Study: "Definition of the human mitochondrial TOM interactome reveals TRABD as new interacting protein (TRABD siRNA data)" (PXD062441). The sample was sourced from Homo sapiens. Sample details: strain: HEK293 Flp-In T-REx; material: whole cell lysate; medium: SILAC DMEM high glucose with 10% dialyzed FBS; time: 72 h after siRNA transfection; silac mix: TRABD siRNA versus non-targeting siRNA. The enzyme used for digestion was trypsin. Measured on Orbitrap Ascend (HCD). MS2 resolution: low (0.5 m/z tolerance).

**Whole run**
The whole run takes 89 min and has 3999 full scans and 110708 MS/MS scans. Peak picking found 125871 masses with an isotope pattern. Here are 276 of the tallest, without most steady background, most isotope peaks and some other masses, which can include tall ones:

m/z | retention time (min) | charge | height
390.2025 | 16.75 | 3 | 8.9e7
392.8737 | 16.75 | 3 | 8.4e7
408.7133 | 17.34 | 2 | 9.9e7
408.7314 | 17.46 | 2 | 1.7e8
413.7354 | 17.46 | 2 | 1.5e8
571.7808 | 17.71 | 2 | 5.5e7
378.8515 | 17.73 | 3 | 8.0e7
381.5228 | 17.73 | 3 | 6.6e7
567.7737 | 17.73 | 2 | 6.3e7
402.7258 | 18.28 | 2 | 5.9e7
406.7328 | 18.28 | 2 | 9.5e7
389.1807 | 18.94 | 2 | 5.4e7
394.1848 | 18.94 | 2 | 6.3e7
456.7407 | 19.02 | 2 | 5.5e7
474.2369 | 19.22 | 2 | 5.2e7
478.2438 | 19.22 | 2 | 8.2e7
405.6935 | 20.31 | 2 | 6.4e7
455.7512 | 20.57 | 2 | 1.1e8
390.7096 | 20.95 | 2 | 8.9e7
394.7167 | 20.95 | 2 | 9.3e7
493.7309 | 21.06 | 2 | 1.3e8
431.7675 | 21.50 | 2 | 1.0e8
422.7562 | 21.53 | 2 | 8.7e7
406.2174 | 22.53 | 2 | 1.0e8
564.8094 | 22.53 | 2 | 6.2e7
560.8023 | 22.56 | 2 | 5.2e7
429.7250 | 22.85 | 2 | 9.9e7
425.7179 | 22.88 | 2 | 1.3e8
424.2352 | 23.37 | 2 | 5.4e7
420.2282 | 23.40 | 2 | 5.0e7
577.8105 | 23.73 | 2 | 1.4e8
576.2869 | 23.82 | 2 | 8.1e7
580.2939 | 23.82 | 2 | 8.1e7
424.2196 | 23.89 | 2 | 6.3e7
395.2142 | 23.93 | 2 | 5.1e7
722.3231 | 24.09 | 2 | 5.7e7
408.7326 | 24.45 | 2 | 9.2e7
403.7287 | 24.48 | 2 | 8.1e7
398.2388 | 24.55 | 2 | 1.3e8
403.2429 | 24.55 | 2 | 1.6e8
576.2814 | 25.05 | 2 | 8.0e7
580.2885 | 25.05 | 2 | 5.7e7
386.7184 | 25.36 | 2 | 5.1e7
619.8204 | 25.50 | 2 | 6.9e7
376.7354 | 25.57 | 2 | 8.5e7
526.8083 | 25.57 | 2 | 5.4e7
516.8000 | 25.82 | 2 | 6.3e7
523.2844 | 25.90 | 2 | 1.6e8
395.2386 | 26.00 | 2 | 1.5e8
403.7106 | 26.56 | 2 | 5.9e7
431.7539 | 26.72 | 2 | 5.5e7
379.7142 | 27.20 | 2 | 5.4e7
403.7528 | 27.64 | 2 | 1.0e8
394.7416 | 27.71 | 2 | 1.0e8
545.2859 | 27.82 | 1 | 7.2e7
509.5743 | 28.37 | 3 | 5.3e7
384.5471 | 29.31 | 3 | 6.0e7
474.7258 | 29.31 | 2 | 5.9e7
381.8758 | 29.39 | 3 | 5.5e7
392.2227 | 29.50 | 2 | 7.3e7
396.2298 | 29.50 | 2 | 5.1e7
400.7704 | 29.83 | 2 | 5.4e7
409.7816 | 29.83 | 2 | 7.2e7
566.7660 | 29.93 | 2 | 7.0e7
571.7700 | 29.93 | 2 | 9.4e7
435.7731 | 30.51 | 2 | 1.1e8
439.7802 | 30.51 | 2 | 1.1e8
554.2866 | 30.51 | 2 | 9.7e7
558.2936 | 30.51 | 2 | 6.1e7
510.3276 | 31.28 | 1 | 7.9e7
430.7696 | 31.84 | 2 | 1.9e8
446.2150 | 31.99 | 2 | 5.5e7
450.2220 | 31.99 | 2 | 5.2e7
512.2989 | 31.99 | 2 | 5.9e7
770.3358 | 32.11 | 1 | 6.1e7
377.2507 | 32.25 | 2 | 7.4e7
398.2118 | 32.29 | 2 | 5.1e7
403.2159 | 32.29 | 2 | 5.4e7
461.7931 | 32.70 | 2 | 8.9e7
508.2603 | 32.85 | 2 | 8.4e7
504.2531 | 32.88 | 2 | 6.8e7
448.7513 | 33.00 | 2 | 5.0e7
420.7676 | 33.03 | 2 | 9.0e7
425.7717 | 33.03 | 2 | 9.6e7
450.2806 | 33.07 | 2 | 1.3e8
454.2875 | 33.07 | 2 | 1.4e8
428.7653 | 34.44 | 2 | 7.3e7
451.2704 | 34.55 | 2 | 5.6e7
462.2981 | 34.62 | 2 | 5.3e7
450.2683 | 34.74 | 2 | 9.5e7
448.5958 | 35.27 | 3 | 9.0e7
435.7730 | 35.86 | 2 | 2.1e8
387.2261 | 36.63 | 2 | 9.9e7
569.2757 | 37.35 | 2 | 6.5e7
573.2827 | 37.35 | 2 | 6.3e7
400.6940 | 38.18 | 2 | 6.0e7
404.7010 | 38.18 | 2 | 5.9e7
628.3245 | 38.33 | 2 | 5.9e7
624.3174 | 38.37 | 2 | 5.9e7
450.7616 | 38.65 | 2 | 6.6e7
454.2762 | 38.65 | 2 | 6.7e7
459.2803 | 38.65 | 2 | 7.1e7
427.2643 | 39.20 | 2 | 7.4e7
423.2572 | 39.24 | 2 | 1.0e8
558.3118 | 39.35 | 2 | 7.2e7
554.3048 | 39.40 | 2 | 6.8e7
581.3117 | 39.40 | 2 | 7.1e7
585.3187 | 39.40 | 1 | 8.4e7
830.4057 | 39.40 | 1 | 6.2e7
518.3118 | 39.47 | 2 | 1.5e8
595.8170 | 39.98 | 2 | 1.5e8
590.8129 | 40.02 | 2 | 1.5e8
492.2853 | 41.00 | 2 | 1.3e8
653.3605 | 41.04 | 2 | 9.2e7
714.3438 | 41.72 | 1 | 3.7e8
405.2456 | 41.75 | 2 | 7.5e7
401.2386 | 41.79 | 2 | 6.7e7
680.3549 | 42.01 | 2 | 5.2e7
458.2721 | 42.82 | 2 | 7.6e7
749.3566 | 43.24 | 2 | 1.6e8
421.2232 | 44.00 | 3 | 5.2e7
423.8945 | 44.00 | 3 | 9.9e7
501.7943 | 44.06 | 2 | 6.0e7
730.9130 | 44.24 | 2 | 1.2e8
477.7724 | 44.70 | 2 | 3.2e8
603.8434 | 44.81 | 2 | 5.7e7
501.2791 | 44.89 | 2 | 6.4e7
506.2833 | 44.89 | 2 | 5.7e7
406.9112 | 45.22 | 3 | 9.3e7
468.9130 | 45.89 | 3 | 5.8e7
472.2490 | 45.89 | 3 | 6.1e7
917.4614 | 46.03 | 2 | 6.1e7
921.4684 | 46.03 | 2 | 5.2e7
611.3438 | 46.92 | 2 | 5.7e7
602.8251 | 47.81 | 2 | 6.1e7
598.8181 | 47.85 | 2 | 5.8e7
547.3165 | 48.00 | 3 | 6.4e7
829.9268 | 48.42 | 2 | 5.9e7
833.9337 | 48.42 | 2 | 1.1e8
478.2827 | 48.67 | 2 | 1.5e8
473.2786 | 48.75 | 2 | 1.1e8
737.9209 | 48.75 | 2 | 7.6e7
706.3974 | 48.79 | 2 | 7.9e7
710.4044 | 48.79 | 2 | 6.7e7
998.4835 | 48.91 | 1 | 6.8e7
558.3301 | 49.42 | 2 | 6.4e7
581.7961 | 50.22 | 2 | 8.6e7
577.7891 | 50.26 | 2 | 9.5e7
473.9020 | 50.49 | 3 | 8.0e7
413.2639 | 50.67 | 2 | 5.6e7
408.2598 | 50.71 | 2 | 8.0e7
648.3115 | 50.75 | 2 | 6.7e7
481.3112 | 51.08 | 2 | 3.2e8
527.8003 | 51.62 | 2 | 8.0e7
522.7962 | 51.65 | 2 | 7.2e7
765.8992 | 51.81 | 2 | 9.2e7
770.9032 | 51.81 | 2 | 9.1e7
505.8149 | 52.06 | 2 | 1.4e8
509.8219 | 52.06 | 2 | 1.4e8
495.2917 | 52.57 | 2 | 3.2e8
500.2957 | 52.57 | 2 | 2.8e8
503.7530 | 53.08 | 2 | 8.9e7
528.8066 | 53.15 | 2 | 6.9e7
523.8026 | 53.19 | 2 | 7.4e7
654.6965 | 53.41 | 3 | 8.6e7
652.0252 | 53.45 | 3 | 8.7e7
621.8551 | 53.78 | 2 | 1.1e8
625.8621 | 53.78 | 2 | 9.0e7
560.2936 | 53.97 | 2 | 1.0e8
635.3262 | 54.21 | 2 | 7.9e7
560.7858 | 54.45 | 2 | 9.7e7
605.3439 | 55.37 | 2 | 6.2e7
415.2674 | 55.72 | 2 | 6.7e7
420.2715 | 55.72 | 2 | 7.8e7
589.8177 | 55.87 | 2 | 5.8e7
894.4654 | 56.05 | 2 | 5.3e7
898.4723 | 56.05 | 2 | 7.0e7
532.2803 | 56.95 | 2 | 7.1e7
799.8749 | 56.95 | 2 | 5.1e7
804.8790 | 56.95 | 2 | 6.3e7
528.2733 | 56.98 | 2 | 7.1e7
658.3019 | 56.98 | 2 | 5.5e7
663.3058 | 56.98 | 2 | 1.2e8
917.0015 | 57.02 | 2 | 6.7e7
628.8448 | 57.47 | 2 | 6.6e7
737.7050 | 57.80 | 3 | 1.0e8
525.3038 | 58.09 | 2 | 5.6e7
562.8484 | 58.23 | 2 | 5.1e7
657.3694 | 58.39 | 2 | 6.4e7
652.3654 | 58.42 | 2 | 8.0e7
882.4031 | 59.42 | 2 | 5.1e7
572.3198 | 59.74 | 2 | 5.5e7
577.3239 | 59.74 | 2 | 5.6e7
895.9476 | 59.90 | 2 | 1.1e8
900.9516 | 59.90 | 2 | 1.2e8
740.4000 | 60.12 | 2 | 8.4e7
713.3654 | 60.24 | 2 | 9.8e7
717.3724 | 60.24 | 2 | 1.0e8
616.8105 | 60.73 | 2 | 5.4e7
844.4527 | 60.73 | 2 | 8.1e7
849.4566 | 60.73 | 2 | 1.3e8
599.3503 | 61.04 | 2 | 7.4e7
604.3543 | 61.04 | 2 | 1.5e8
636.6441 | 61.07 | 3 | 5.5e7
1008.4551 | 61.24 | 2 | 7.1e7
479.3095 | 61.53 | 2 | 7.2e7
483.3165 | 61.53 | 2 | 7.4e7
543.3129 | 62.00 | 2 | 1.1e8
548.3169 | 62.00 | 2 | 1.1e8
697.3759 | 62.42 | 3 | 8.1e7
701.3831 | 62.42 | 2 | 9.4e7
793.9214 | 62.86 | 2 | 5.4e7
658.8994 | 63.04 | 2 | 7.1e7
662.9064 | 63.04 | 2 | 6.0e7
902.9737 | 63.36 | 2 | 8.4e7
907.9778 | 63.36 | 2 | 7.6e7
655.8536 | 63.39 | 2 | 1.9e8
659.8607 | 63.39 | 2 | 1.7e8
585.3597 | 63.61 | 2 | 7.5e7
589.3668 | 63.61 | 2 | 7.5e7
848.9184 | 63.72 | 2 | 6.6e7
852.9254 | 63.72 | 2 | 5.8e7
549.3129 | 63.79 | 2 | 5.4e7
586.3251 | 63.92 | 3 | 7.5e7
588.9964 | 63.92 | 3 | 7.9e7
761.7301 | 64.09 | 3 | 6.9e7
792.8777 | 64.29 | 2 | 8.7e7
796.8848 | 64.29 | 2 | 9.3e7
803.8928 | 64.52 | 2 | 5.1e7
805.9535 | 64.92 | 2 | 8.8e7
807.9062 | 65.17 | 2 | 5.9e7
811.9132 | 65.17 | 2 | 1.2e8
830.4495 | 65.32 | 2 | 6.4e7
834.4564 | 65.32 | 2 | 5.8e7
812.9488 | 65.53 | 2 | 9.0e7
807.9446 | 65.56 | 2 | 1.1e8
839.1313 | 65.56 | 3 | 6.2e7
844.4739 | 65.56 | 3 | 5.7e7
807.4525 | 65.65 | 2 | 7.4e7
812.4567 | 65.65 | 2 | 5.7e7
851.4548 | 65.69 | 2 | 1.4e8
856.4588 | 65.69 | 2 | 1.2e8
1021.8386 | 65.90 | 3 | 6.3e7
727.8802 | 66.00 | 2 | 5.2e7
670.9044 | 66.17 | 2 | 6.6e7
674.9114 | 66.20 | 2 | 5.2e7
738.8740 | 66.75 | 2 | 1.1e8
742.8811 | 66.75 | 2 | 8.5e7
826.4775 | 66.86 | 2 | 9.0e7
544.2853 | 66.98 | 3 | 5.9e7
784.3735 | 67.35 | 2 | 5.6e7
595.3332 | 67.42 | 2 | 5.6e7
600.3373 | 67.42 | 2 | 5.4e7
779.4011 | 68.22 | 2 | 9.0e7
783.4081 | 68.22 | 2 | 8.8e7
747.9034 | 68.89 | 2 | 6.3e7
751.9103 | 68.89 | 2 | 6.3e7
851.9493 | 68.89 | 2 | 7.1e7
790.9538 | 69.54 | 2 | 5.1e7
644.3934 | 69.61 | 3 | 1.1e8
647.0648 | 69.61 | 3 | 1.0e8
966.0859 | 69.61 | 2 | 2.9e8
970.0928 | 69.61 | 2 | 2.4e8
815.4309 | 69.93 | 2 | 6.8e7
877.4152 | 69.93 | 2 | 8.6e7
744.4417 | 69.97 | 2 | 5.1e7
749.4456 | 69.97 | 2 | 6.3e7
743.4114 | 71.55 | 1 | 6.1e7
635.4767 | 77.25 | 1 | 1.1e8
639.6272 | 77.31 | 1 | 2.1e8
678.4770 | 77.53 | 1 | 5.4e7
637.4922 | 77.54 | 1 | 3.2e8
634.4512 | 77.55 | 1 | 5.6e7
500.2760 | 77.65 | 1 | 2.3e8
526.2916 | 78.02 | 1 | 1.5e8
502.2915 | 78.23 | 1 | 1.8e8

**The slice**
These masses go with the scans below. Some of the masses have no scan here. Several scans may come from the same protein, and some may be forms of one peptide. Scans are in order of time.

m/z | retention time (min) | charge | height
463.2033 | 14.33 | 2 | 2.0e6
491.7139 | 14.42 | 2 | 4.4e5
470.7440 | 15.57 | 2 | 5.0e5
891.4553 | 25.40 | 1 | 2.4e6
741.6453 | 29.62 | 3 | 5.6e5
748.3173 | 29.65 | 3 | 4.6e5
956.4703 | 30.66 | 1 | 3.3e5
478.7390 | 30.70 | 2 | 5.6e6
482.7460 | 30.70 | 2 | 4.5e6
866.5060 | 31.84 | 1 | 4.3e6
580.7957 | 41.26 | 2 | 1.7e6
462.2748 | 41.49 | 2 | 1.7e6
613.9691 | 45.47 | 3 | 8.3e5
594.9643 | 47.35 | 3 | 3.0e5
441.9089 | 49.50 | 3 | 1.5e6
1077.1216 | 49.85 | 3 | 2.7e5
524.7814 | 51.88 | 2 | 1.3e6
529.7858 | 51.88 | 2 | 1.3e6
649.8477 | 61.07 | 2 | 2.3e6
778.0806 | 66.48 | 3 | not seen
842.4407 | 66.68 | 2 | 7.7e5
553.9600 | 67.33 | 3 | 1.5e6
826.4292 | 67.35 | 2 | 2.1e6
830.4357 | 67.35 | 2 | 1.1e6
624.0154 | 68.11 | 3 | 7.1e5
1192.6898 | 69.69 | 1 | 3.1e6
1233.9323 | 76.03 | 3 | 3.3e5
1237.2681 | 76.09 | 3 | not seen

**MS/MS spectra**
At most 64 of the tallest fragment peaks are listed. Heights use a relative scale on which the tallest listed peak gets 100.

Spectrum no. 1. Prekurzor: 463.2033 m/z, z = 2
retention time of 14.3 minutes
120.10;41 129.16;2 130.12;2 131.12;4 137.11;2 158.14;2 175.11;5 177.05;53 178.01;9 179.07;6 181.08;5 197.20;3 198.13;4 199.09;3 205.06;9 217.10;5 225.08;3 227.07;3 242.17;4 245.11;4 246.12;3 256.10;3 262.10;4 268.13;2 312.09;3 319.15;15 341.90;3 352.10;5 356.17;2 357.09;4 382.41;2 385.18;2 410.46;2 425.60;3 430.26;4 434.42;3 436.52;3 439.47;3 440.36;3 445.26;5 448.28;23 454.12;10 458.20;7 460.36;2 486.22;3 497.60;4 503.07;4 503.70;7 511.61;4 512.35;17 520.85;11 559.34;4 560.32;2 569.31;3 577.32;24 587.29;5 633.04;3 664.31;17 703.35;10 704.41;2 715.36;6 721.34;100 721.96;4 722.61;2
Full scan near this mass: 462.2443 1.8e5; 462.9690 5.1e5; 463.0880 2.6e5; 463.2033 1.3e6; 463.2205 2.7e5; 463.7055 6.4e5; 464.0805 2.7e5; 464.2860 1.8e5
Best candidate: GFGSEEGSR - 99%
What each peak is:
721.34 y7
177.05 a2
120.10 imm. F
577.32 y5
448.28 y4
664.31 y6 or b7
319.15 y3
454.12 precursor-H2O++
703.35 y7-H2O
205.06 b2
175.11 y1
559.34 y5-H2O
430.26 y4-H2O
158.14 y1-NH3

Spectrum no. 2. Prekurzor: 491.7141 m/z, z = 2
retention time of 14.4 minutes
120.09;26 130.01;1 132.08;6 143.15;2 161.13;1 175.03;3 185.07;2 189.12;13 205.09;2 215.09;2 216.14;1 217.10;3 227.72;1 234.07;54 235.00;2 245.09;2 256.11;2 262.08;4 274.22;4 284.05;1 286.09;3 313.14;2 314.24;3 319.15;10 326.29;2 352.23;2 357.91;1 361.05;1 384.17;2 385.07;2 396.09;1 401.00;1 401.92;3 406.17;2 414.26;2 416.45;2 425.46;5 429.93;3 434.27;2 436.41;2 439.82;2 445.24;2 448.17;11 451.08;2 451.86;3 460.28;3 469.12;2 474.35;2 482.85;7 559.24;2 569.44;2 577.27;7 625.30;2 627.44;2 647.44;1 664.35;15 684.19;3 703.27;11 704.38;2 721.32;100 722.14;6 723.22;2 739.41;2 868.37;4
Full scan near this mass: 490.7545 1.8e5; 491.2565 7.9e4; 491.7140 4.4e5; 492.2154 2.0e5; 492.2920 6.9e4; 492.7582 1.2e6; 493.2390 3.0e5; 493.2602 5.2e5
Relative to scan 1, the neutral mass is about 57.02 Da heavier. The peaks in common include scan 1's y1, y4, y5 and y7.
Best candidate: [+57.0215]-GFGSEEGSR - 85%
What each peak is:
721.32 y7
234.07 a2
120.09 imm. F
664.35 y6 or b6
703.27 b7-H2O or y7-H2O
448.17 y4
319.15 b3 or y3
577.27 y5
482.85 precursor-H2O++
722.14 y7 13C
868.37 y8
175.03 y1

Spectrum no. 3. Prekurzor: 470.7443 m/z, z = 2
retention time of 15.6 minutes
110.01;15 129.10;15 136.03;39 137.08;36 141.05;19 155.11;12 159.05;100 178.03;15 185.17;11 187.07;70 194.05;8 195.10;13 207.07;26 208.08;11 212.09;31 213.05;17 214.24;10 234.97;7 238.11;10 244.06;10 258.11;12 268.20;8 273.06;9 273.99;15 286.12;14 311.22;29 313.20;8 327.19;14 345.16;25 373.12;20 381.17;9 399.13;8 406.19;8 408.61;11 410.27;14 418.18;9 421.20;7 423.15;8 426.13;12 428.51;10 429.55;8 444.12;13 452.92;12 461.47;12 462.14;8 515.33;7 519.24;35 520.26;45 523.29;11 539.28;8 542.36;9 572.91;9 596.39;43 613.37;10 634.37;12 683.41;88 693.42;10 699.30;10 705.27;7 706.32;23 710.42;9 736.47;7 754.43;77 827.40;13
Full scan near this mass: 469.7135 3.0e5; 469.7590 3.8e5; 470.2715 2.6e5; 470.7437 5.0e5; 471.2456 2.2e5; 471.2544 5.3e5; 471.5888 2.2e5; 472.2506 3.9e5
Best candidate: DAASGEVVGK[+8.0142] - 99%
What each peak is:
159.05 a2
683.41 y7
754.43 y8
187.07 b2
596.39 y6
212.09 y2
311.22 y3
345.16 b4
327.19 b4-H2O
410.27 y4
195.10 y2-NH3
258.11 b3
155.11 y1
194.05 y2-H2O
539.28 y5
736.47 y8-H2O

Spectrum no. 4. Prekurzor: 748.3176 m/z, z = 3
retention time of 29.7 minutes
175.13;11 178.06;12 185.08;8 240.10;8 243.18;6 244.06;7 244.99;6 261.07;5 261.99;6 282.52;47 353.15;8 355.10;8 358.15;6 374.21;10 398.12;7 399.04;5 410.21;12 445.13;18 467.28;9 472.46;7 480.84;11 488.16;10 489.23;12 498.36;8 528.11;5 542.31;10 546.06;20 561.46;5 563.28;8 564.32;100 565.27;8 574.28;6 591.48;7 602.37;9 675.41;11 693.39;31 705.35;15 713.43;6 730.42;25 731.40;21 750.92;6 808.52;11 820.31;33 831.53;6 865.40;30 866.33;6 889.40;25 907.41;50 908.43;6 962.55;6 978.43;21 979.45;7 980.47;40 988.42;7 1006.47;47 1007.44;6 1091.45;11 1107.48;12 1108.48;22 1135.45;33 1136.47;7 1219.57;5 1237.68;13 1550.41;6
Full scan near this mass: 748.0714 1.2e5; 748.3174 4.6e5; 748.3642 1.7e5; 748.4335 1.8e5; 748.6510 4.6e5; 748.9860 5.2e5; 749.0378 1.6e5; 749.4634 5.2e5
Best candidate: MR[+10.0083]EDYDSVEQDGDEPGPQR[+10.0083] - 99%
What each peak is:
564.32 y5
907.41 b7
1006.47 b8
282.52 y5++
980.47 y9
1135.45 b9
820.31 b6
693.39 y6
865.40 y8
1108.48 y10
978.43 a8
705.35 b5
1237.68 y11
1107.48 a9
410.21 y3 or b3-NH3
1091.45 y10-NH3
808.52 y7
675.41 y6-H2O
542.31 b4
467.28 y4
353.15 b5++
565.27 y5 13C
185.08 y1
988.42 b8-H2O
1136.47 b9 13C
866.33 y8 13C
831.53 b14-H2O++
1007.44 b8 13C
1219.57 y11-H2O

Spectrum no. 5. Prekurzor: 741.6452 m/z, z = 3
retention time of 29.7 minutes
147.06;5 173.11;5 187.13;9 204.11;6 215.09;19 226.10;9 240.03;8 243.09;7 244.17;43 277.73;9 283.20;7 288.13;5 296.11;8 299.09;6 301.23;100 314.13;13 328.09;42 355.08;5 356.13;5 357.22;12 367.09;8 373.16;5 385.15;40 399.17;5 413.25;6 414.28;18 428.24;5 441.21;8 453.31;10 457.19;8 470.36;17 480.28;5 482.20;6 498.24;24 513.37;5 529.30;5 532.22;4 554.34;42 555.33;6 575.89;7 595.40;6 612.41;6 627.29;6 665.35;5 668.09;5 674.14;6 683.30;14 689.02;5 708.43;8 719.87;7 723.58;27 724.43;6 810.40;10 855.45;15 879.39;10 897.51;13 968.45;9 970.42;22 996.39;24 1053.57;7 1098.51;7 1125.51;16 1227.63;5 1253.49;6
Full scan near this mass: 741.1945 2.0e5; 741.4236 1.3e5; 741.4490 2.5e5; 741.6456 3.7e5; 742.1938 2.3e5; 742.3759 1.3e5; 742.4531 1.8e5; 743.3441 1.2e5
Best candidate: MREDYDSVEQDGDEPGPQR - 99%
What each peak is:
554.34 y5
996.39 b8
970.42 y9
1125.51 b9
855.45 y8
683.30 y6
897.51 b7
810.40 b6
879.39 b7-H2O
968.45 y17++ or a8
277.73 y5++
457.19 y4
1098.51 y10
627.29 b10++
555.33 y5 13C
1253.49 b10
399.17 b3-H2O
288.13 b2
428.24 y8++
665.35 y6-H2O
1227.63 y11
532.22 b4

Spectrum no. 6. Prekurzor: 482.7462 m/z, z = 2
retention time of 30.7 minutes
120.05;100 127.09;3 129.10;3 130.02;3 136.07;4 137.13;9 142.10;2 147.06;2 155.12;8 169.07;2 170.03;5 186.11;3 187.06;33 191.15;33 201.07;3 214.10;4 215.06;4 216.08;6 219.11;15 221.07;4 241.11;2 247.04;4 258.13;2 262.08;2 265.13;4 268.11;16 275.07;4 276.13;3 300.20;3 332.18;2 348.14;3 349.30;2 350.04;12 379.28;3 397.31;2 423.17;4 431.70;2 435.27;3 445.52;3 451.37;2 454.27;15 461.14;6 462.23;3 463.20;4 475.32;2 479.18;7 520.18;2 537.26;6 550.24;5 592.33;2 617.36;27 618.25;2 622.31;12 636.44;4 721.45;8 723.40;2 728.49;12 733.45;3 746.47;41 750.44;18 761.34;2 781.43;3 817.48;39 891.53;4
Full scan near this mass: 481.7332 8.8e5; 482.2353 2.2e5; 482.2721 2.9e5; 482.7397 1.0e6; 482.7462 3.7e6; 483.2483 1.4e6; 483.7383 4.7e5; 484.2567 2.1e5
Best candidate: FAEYGEIK[+8.0142] - 99%
What each peak is:
746.47 y6
817.48 y7
191.15 a2
617.36 y5
268.11 y2
219.11 b2
454.27 y4
137.13 y1-H2O
155.12 y1
550.24 b5-H2O
136.07 imm. Y
379.28 y3-H2O
348.14 b3
201.07 b2-H2O
397.31 y3
618.25 y5 13C

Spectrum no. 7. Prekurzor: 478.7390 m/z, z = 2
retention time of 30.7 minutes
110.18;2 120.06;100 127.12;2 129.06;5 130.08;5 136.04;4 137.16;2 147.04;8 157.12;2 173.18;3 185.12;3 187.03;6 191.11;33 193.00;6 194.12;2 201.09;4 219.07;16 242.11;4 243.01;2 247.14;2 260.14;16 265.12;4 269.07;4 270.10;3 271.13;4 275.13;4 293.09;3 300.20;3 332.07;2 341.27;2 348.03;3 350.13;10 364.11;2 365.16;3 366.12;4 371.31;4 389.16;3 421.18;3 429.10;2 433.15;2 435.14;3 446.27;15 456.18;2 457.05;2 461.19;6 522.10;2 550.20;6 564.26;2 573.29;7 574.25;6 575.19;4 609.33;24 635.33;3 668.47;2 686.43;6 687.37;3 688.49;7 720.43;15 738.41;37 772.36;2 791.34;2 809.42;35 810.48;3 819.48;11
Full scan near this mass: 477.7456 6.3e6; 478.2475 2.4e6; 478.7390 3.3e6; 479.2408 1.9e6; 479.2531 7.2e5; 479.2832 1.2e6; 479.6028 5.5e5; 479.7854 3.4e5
Compared with scan 6, this peptide measures about 8.01 Da lighter. Shared peaks include that scan's b2. Moved by the same mass: scan 6's y1 to 147.04, y2 to 260.14, y3 to 389.16, y4 to 446.27, y5 to 609.33.
Best candidate: FAEYGEIK - 99%
What each peak is:
738.41 y6
809.42 y7
191.11 a2
609.33 y5
260.14 y2
219.07 b2
446.27 y4
720.43 y6-H2O
147.04 y1
550.20 b5-H2O
136.04 imm. Y
201.09 b2-H2O
371.31 y3-H2O
389.16 y3
791.34 y7-H2O

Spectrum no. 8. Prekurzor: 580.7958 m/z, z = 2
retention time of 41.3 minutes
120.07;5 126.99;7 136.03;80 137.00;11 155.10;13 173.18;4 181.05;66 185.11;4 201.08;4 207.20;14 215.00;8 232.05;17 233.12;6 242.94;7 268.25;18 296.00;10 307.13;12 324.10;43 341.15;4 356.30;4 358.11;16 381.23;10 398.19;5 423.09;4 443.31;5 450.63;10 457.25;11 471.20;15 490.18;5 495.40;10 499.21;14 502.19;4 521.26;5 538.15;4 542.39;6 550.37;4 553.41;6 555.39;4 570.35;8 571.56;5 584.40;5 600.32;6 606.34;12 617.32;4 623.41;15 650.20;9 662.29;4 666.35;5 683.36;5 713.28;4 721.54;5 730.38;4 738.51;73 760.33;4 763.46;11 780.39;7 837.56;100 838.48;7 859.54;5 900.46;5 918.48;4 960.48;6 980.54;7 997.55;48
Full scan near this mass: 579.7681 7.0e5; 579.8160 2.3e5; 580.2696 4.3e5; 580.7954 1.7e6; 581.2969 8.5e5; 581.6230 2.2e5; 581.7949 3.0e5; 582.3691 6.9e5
Best candidate: YC[+57.0215]VDQNLLK[+8.0142] - 99%
What each peak is:
837.56 y7
738.51 y6
997.55 y8
324.10 b2
268.25 y2
623.41 y5
499.21 y8++
155.10 y1
606.34 y5-NH3
307.13 b2-NH3
381.23 y3
495.40 y4
296.00 a2
780.39 b6
980.54 y8-NH3
838.48 y7 13C
666.35 b5
538.15 b4
423.09 b3

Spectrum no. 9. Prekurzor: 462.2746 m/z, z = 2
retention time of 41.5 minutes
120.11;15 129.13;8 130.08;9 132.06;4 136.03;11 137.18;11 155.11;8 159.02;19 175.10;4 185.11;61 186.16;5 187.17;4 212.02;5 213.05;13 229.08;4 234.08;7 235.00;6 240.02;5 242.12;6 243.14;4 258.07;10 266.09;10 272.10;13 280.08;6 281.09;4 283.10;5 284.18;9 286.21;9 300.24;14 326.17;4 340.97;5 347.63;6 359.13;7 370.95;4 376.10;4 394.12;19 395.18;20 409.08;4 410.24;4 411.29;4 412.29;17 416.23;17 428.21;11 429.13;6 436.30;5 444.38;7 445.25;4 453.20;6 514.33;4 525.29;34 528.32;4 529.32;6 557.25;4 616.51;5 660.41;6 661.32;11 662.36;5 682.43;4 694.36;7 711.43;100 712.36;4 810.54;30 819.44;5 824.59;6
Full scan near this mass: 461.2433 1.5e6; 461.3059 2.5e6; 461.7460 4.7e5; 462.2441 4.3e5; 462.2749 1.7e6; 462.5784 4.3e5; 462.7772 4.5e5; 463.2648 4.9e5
Best candidate: IVWLQEK[+8.0142] - 99%
What each peak is:
711.43 y5
185.11 a2
525.29 y4
810.54 y6
395.18 y3-NH3
159.02 imm. W
412.29 y3
213.05 b2
266.09 y2-H2O
284.18 y2
155.11 y1
694.36 y5-NH3
712.36 y5 13C

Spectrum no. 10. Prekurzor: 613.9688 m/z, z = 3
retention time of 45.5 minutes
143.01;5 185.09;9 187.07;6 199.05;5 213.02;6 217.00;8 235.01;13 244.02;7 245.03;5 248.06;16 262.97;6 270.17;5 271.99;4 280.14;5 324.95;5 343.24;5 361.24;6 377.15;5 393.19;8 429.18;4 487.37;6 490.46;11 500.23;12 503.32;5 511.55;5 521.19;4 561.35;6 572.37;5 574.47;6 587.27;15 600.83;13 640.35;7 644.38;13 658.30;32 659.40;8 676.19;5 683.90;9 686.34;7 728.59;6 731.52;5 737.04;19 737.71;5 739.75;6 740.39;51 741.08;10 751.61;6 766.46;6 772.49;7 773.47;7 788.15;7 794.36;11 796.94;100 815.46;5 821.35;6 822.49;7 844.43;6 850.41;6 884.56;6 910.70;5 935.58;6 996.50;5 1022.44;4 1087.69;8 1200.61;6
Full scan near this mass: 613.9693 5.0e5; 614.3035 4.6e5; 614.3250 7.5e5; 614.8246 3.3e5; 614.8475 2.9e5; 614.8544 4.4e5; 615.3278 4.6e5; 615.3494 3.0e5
Best candidate: SC[+57.0215]ILR[+10.0083]PGGSEDASAMLR[+10.0083] - 99%
What each peak is:
796.94 y15++
740.39 y14++
658.30 y6
248.06 b2
587.27 y5
600.83 y12++
500.23 y4
794.36 b7
683.90 y13++
185.09 y1
659.40 y6 13C
773.47 y7
361.24 b3
1200.61 y12
280.14 y2-H2O
429.18 y3

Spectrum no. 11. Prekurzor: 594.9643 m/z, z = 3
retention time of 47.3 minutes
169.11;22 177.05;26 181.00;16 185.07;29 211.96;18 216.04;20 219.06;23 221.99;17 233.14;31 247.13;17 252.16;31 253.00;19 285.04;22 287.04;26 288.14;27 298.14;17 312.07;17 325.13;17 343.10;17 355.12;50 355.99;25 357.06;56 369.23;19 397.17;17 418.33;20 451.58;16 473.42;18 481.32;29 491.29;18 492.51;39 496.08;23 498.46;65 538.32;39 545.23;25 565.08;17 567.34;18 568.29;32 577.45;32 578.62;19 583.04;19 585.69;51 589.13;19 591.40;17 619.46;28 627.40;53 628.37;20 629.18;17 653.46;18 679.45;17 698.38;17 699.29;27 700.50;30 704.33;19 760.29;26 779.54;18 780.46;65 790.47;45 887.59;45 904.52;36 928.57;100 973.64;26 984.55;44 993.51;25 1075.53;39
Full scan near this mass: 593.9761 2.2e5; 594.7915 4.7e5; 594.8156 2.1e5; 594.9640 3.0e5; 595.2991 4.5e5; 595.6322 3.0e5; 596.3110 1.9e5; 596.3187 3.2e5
Best candidate: K[+8.0142]MNVSPDVNYEELAR[+10.0083] - 99%
What each peak is:
780.46 b7
498.46 y4
627.40 y5
790.47 y6
904.52 y7
568.29 b5
481.32 b4
185.07 y1 or y3++
993.51 b9
628.37 y5 13C
589.13 precursor-H2O+++
369.23 y3

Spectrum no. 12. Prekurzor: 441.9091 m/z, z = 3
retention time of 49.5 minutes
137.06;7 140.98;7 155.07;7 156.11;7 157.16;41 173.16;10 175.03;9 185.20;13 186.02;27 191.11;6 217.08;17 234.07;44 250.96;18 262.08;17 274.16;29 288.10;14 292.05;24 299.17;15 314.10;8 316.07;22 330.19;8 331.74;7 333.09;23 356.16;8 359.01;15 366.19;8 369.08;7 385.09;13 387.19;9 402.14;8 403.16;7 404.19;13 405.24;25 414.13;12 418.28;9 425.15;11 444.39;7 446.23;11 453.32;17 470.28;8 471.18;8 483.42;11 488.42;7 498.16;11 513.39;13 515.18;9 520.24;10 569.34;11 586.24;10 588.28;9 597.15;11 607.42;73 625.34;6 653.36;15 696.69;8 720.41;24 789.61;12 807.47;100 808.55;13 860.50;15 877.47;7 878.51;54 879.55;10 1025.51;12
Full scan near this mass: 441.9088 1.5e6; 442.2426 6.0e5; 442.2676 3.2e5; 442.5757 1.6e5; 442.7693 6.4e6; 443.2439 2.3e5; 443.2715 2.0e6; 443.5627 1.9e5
Best candidate: LANFASLSDLHK[+8.0142] - 99%
What each peak is:
807.47 y7
607.42 y5
878.51 y8
157.16 a2
274.16 y2-H2O
405.24 y3
292.05 y2
720.41 y6
299.17 b3
860.50 y8-H2O
185.20 b2
513.39 y9++
808.55 y7 13C
404.19 y7++
1025.51 y9
446.23 b4
520.24 y4
879.55 y8 13C
418.28 a4
137.06 y1-H2O
155.07 y1

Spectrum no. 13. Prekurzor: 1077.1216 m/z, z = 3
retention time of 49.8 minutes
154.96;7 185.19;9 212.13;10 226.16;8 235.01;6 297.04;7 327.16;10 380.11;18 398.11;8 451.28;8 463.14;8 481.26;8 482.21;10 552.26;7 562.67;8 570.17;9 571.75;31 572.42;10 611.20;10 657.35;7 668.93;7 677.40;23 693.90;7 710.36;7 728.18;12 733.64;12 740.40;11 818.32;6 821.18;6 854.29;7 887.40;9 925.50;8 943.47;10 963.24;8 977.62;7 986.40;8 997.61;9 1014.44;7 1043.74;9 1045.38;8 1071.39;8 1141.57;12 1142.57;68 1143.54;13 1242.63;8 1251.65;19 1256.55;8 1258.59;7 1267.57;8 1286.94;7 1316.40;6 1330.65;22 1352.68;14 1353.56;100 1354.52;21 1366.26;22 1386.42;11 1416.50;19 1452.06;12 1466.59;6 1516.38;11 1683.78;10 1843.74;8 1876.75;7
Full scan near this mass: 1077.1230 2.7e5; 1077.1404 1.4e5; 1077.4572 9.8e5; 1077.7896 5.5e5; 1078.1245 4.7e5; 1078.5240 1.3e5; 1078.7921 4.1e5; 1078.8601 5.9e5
Best candidate: TPGAATASASGAAEDGAC[+57.0215]GC[+57.0215]LPNPGTFEEC[+57.0215]HR[+10.0083] - 99%
What each peak is:
1353.56 y11
1142.57 y9
571.75 y9++
677.40 y11++
1330.65 y25++
1366.26 y26++
1354.52 y11 13C
1416.50 y27++
1251.65 y23++
380.11 b5-H2O
1452.06 y28++
728.18 b9
1386.42 b17
740.40 y5
1516.38 y30++
611.20 y4
943.47 b12
327.16 b4
482.21 y3
1683.78 y14
570.17 b7
887.40 y6
185.19 y1
1043.74 y31+++ or y18++
1045.38 y8
925.50 b12-H2O
1071.39 precursor-H2O+++
398.11 b5
1256.55 y10
1843.74 y15
481.26 b6-H2O
1242.63 y23-H2O++
854.29 b11-H2O
1014.44 b13
693.90 b17++
552.26 b7-H2O
1876.75 b21
657.35 b8
1258.59 b15
1286.94 y24++
710.36 b9-H2O
977.62 y17-H2O++
1466.59 y12

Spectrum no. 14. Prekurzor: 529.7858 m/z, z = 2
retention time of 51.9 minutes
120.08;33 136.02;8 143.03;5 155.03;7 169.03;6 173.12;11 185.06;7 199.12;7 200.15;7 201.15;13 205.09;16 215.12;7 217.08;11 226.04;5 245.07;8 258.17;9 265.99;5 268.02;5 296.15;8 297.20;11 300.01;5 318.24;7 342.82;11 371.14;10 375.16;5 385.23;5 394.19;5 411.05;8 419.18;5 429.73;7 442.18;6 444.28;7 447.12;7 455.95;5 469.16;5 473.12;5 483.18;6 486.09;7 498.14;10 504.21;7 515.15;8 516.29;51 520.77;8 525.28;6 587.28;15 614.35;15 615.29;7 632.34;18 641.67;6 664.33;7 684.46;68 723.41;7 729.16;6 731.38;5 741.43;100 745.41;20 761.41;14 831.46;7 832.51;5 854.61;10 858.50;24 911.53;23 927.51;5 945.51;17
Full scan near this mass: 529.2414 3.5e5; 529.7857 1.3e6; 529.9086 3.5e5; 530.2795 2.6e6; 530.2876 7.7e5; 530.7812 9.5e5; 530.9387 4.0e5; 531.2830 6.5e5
Best candidate: FGLGPAPFSR[+10.0083] - 99%
What each peak is:
741.43 y7
684.46 y6
516.29 y4
911.53 y9
205.09 b2
587.28 y5
342.82 y6++
854.61 y8
371.14 y7++
520.77 precursor-H2O++
185.06 y1
723.41 y7-H2O
318.24 b3
444.28 a5
525.28 b6-H2O
375.16 b4
419.18 y3

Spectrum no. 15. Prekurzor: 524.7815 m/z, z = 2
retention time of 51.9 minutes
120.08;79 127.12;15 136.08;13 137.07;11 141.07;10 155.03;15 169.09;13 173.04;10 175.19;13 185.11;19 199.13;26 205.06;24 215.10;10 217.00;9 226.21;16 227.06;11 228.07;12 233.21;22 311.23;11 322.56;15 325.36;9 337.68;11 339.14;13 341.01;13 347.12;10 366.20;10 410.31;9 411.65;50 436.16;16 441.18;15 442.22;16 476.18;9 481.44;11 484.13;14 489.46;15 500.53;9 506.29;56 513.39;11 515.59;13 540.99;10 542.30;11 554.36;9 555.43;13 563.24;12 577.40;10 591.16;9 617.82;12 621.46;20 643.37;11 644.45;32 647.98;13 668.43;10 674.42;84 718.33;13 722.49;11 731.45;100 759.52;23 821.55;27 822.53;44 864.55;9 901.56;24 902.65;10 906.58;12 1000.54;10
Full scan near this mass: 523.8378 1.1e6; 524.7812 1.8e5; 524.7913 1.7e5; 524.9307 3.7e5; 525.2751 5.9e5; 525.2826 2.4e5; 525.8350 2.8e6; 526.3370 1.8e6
Against scan 14, this peptide measures about 10.01 Da lighter. Shared peaks include scan 14's b2. Moved by the same mass, divided by the ion's charge: that scan's y1 to 175.19, y4 to 506.29, y5 to 577.40, y6 to 674.42, y6++ to 337.68.
Best candidate: FGLGPAPFSR - 99%
What each peak is:
731.45 y7
674.42 y6
506.29 y4
205.06 b2
901.56 y9
175.19 y1
337.68 y6++
577.40 y5
366.20 y7++
902.65 y9 13C

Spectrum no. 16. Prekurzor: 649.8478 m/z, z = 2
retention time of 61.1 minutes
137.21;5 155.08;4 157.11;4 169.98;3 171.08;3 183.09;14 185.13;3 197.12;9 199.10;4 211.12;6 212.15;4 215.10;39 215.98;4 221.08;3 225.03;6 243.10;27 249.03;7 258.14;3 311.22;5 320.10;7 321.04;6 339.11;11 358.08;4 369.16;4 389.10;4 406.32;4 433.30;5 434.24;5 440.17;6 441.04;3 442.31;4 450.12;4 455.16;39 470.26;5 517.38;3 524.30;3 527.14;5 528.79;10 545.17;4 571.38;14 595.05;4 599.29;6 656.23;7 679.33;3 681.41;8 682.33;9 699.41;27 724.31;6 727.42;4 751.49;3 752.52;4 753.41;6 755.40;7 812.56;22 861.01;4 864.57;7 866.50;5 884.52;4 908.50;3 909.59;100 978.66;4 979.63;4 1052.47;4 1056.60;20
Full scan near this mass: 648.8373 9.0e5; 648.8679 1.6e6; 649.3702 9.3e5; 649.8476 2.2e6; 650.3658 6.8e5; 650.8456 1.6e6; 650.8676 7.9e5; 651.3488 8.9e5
Best candidate: ELFPIQMEGVK[+8.0142] - 99%
What each peak is:
909.59 y8
215.10 a2
455.16 y8++
243.10 b2
699.41 y6
812.56 y7
1056.60 y9
571.38 y5
528.79 y9++
682.33 y6-NH3
681.41 y6-H2O
225.03 b2-H2O
440.17 y4
311.22 y3
137.21 y1-H2O
155.08 y1

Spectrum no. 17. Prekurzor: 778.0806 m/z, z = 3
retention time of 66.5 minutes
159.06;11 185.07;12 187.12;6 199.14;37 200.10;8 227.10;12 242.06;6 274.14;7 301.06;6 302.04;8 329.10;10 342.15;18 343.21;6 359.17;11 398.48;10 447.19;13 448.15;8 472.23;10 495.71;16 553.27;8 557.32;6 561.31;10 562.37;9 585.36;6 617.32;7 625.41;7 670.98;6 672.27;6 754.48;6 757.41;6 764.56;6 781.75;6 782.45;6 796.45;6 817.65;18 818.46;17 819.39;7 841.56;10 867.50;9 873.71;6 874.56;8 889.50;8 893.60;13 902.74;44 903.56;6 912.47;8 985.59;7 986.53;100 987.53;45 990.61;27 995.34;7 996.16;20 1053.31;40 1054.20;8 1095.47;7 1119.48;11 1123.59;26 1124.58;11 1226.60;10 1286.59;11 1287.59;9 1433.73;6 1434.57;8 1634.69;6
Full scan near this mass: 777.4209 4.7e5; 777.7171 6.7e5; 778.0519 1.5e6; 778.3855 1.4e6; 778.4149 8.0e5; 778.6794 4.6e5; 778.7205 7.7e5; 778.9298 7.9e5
Best candidate: TSPPGPAPGPGLALEPPPGLASWR[+10.0083] - 85%
What each peak is:
902.74 b20++
990.61 y9
817.65 b18++
495.71 y9++
893.60 y8 or b20-H2O++
447.19 y8++
185.07 y1
1119.48 y10
159.06 imm. W
1286.59 y12-NH3
841.56 b10-H2O
1287.59 y12-NH3 13C
889.50 y18-H2O++
625.41 y5-NH3
796.45 y7

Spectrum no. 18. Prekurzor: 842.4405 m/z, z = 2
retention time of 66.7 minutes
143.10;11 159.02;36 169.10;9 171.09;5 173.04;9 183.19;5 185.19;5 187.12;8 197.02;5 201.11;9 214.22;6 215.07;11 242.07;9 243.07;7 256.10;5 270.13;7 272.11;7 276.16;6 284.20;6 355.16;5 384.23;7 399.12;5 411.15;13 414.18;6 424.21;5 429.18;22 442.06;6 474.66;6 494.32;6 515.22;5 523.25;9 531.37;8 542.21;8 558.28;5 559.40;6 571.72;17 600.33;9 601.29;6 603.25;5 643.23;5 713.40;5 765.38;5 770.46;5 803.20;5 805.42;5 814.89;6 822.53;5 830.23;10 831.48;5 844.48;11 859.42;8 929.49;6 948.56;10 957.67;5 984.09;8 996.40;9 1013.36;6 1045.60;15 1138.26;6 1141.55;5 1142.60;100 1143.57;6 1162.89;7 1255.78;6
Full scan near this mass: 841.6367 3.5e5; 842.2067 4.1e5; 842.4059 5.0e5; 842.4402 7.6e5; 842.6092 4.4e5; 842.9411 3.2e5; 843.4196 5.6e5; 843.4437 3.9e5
Best candidate: EIWLPPPQFYEVR[+10.0083] - 99%
What each peak is:
1142.60 y9
159.02 imm. W
429.18 b3
571.72 y9++
1045.60 y8
411.15 b3-H2O
215.07 a2
948.56 y7
523.25 y8++
542.21 b4
1255.78 y10
284.20 y2
1143.57 y9 13C
559.40 y4-NH3
185.19 y1
558.28 y4-H2O
805.42 a7

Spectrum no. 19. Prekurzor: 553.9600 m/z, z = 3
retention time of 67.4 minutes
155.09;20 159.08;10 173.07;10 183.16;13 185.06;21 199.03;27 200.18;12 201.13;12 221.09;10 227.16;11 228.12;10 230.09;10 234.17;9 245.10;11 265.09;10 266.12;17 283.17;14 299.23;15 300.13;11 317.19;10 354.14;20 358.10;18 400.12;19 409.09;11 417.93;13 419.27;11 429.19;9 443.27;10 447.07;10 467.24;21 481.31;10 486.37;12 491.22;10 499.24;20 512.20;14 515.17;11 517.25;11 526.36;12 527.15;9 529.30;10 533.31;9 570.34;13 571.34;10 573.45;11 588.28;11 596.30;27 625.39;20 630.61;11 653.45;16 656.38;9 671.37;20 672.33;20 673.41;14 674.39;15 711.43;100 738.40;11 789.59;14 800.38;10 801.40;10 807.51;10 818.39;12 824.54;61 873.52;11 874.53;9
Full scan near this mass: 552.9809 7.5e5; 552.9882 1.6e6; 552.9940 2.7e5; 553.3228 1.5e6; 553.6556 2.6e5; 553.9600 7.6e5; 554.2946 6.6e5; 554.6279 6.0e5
Best candidate: TSQTVATFLDELAQK[+8.0142] - 99%
What each peak is:
711.43 y6
824.54 y7
596.30 y5
467.24 y4
499.24 b5-H2O
354.14 y3
155.09 y1
672.33 y12++ or b7-NH3
400.12 b4-H2O
266.12 y2-NH3
283.17 y2
818.39 b8-H2O
486.37 y8++
588.28 b6
517.25 b5
265.09 y2-H2O
317.19 b3

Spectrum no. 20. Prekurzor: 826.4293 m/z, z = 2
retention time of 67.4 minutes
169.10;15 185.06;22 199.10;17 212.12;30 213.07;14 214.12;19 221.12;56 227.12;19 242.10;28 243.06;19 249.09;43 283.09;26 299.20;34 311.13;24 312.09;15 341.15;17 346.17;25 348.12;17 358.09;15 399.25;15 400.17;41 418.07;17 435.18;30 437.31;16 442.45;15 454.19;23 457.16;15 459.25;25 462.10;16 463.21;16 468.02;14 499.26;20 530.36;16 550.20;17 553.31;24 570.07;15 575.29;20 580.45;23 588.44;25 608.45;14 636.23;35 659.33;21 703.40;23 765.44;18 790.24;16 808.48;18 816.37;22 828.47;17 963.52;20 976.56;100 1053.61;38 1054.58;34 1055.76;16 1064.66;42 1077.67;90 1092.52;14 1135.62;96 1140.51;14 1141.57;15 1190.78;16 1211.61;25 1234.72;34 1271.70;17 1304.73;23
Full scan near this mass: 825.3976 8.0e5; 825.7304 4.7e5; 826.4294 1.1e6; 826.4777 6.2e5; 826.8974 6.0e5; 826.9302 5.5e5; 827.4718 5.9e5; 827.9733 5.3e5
Relative to scan 19, the neutral mass is about 8.01 Da lighter. Moved by the same mass: that scan's y3 to 346.17, y4 to 459.25, y6 to 703.40, y7 to 816.37.
Best candidate: TSQTVATFLDELAQK - 99%
What each peak is:
1135.62 y10
1064.66 y9
400.17 b4-H2O
299.20 b3-H2O
1234.72 y11
588.44 y5 or b6
346.17 y3
459.25 y4
703.40 y6
816.37 y7
499.26 b5-H2O
963.52 y8
418.07 b4

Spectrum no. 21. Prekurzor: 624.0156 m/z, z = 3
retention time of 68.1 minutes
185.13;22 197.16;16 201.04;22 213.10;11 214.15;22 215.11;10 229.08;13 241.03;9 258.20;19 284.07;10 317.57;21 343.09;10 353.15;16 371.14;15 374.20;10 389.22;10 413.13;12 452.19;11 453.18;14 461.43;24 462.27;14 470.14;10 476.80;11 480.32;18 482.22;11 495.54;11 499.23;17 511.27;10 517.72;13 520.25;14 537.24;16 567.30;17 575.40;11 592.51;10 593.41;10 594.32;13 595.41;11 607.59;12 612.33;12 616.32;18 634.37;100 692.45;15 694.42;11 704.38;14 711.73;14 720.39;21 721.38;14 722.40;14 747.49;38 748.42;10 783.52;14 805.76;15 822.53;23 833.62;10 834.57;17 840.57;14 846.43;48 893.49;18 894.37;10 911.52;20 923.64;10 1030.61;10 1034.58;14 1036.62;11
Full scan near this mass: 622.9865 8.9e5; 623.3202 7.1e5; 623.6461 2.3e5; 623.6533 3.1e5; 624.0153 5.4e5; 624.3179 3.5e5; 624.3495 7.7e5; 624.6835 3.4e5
Best candidate: QIQELVEAIVLPMNHK[+8.0142] - 99%
What each peak is:
634.37 y5
846.43 y7
747.49 y6
214.15 a2
911.52 b8
616.32 y5-H2O
893.49 b8-H2O
480.32 y8++
499.23 b4
353.15 b3-NH3
537.24 y4
520.25 y4-NH3
594.32 b5-H2O
612.33 b5
694.42 b6-NH3
482.22 b4-NH3
389.22 y3-NH3
894.37 b8-H2O 13C
1030.61 y9
748.42 y6 13C

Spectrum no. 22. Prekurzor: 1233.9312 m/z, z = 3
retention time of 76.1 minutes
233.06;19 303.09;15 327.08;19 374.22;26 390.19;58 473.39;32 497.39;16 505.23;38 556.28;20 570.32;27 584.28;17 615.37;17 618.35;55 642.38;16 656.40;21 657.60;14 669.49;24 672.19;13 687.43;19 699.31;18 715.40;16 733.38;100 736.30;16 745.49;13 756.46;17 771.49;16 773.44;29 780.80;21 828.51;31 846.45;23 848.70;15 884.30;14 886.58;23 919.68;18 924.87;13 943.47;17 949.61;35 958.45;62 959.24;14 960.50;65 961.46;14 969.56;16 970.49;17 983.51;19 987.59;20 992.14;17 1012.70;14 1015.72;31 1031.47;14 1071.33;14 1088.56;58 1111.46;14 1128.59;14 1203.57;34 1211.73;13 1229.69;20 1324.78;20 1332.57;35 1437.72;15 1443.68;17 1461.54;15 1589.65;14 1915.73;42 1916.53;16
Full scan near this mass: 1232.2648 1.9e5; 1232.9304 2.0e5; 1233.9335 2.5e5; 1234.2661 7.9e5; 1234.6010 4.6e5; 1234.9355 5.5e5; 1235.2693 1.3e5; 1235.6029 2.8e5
Best candidate: TLPYLVSNVIELLDVDPNDQEEDGANIDLDSQR - 99%
What each peak is:
733.38 y6
960.50 y8
958.45 y17++
390.19 y3
1088.56 y10
618.35 y5
1915.73 y17
505.23 y4
1332.57 y12
949.61 y17-H2O++
1203.57 y11
1015.72 y18++
570.32 b5-H2O
669.49 b6-H2O
846.45 y7
1229.69 b11
987.59 b9
1324.78 b12-H2O
687.43 b6
943.47 y8-NH3
970.49 b9-NH3
1443.68 y13-H2O
756.46 b7-H2O
615.37 b11++
969.56 b9-H2O
1916.53 y17 13C
715.40 y6-H2O
1461.54 y13
303.09 y2
961.46 y8 13C
1589.65 y14
1031.47 y9
1211.73 b11-H2O

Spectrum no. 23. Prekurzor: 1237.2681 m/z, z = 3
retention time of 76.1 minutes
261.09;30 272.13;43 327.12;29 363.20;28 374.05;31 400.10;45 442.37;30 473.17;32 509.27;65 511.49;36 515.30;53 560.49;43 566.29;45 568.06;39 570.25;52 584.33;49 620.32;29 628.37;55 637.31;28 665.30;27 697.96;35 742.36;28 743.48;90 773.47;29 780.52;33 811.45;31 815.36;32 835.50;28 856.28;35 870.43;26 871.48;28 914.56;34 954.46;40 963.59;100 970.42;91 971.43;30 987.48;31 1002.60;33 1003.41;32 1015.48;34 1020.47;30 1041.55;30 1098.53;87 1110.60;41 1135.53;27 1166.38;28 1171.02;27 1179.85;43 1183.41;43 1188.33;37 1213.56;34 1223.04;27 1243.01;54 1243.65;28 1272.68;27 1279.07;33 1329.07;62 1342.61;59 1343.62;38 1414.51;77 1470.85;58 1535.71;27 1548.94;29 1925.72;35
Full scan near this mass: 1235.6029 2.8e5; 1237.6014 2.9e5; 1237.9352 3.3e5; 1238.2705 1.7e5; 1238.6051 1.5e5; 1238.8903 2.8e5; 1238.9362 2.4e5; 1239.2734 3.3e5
Relative to scan 22, this peptide measures about 10.01 Da heavier. The peaks in common include scan 22's b9. Moved by the same mass: that scan's y3 to 400.10, y4 to 515.30, y5 to 628.37, y6 to 743.48, y7 to 856.28.
Best candidate: TLPYLVSNVIELLDVDPNDQEEDGANIDLDSQR[+10.0083] - 90%
What each peak is:
963.59 y17++
970.42 y8
743.48 y6
1098.53 y10
1342.61 y12
628.37 y5
515.30 y4
400.10 y3
1343.62 y12 13C
856.28 y7
1925.72 y17
1213.56 y11
987.48 b9
971.43 y8 13C
1041.55 y9
871.48 b8-NH3
835.50 b15++
870.43 b8-H2O

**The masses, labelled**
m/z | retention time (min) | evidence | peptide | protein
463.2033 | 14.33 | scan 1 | GFGSEEGSR | RBM8A
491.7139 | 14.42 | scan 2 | [+57.0215]-GFGSEEGSR | RBM8A
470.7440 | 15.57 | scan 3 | DAASGEVVGK[+8.0142] | THOP1
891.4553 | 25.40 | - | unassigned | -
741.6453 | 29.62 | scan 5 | MREDYDSVEQDGDEPGPQR | RBM8A
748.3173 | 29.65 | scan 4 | MR[+10.0083]EDYDSVEQDGDEPGPQR[+10.0083] | RBM8A
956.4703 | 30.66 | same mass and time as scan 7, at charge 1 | FAEYGEIK | RBM8A
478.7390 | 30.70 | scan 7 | FAEYGEIK | RBM8A
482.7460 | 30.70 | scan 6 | FAEYGEIK[+8.0142] | RBM8A
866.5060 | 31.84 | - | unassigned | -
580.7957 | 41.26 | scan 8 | YC[+57.0215]VDQNLLK[+8.0142] | THOP1
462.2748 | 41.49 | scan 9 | IVWLQEK[+8.0142] | THOP1
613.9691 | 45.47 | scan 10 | SC[+57.0215]ILR[+10.0083]PGGSEDASAMLR[+10.0083] | THOP1
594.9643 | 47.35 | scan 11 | K[+8.0142]MNVSPDVNYEELAR[+10.0083] | PSMC3
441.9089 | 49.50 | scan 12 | LANFASLSDLHK[+8.0142] | NUDT19
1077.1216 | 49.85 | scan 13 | TPGAATASASGAAEDGAC[+57.0215]GC[+57.0215]LPNPGTFEEC[+57.0215]HR[+10.0083] | TOMM40
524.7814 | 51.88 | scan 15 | FGLGPAPFSR | NUDT19
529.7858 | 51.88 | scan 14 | FGLGPAPFSR[+10.0083] | NUDT19
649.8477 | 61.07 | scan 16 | ELFPIQMEGVK[+8.0142] | TOMM40
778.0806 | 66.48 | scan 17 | TSPPGPAPGPGLALEPPPGLASWR[+10.0083] | NUDT19
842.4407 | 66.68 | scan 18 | EIWLPPPQFYEVR[+10.0083] | NUDT19
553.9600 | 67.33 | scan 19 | TSQTVATFLDELAQK[+8.0142] | THOP1
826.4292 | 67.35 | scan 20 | TSQTVATFLDELAQK | THOP1
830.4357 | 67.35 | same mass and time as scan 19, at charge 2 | TSQTVATFLDELAQK[+8.0142] | THOP1
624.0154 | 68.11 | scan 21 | QIQELVEAIVLPMNHK[+8.0142] | PSMC3
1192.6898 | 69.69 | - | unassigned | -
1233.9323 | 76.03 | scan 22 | TLPYLVSNVIELLDVDPNDQEEDGANIDLDSQR | PSMC3
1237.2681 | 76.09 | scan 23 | TLPYLVSNVIELLDVDPNDQEEDGANIDLDSQR[+10.0083] | PSMC3

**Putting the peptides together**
- Scans 1, 2, 4, 5, 6 and 7: 3 peptides of RNA-binding protein 8A (RBM8A, Q9Y5S9). These scans cover residues 39-47, 50-68 and 93-100 of its 174 residues.
- Scans 3, 8, 9, 10, 19 and 20: 5 peptides of Thimet oligopeptidase (THOP1, P52888). These scans cover residues 122-128, 287-301, 349-357, 401-410 and 643-659 of its 689 residues.
- Scans 11, 21, 22 and 23: 3 peptides of 26S proteasome regulatory subunit 6A (PSMC3, P17980). These scans cover residues 85-117, 194-209 and 372-386 of its 439 residues.
- Scans 12, 14, 15, 17 and 18: 4 peptides of Acyl-coenzyme A diphosphatase NUDT19 (NUDT19, A8MXV4). These scans cover residues 89-98, 145-168, 253-265 and 267-278 of its 375 residues.
- Scans 13 and 16: 2 peptides of Mitochondrial import receptor subunit TOM40 homolog (TOMM40, O96008). These scans cover residues 57-88 and 92-102 of its 361 residues.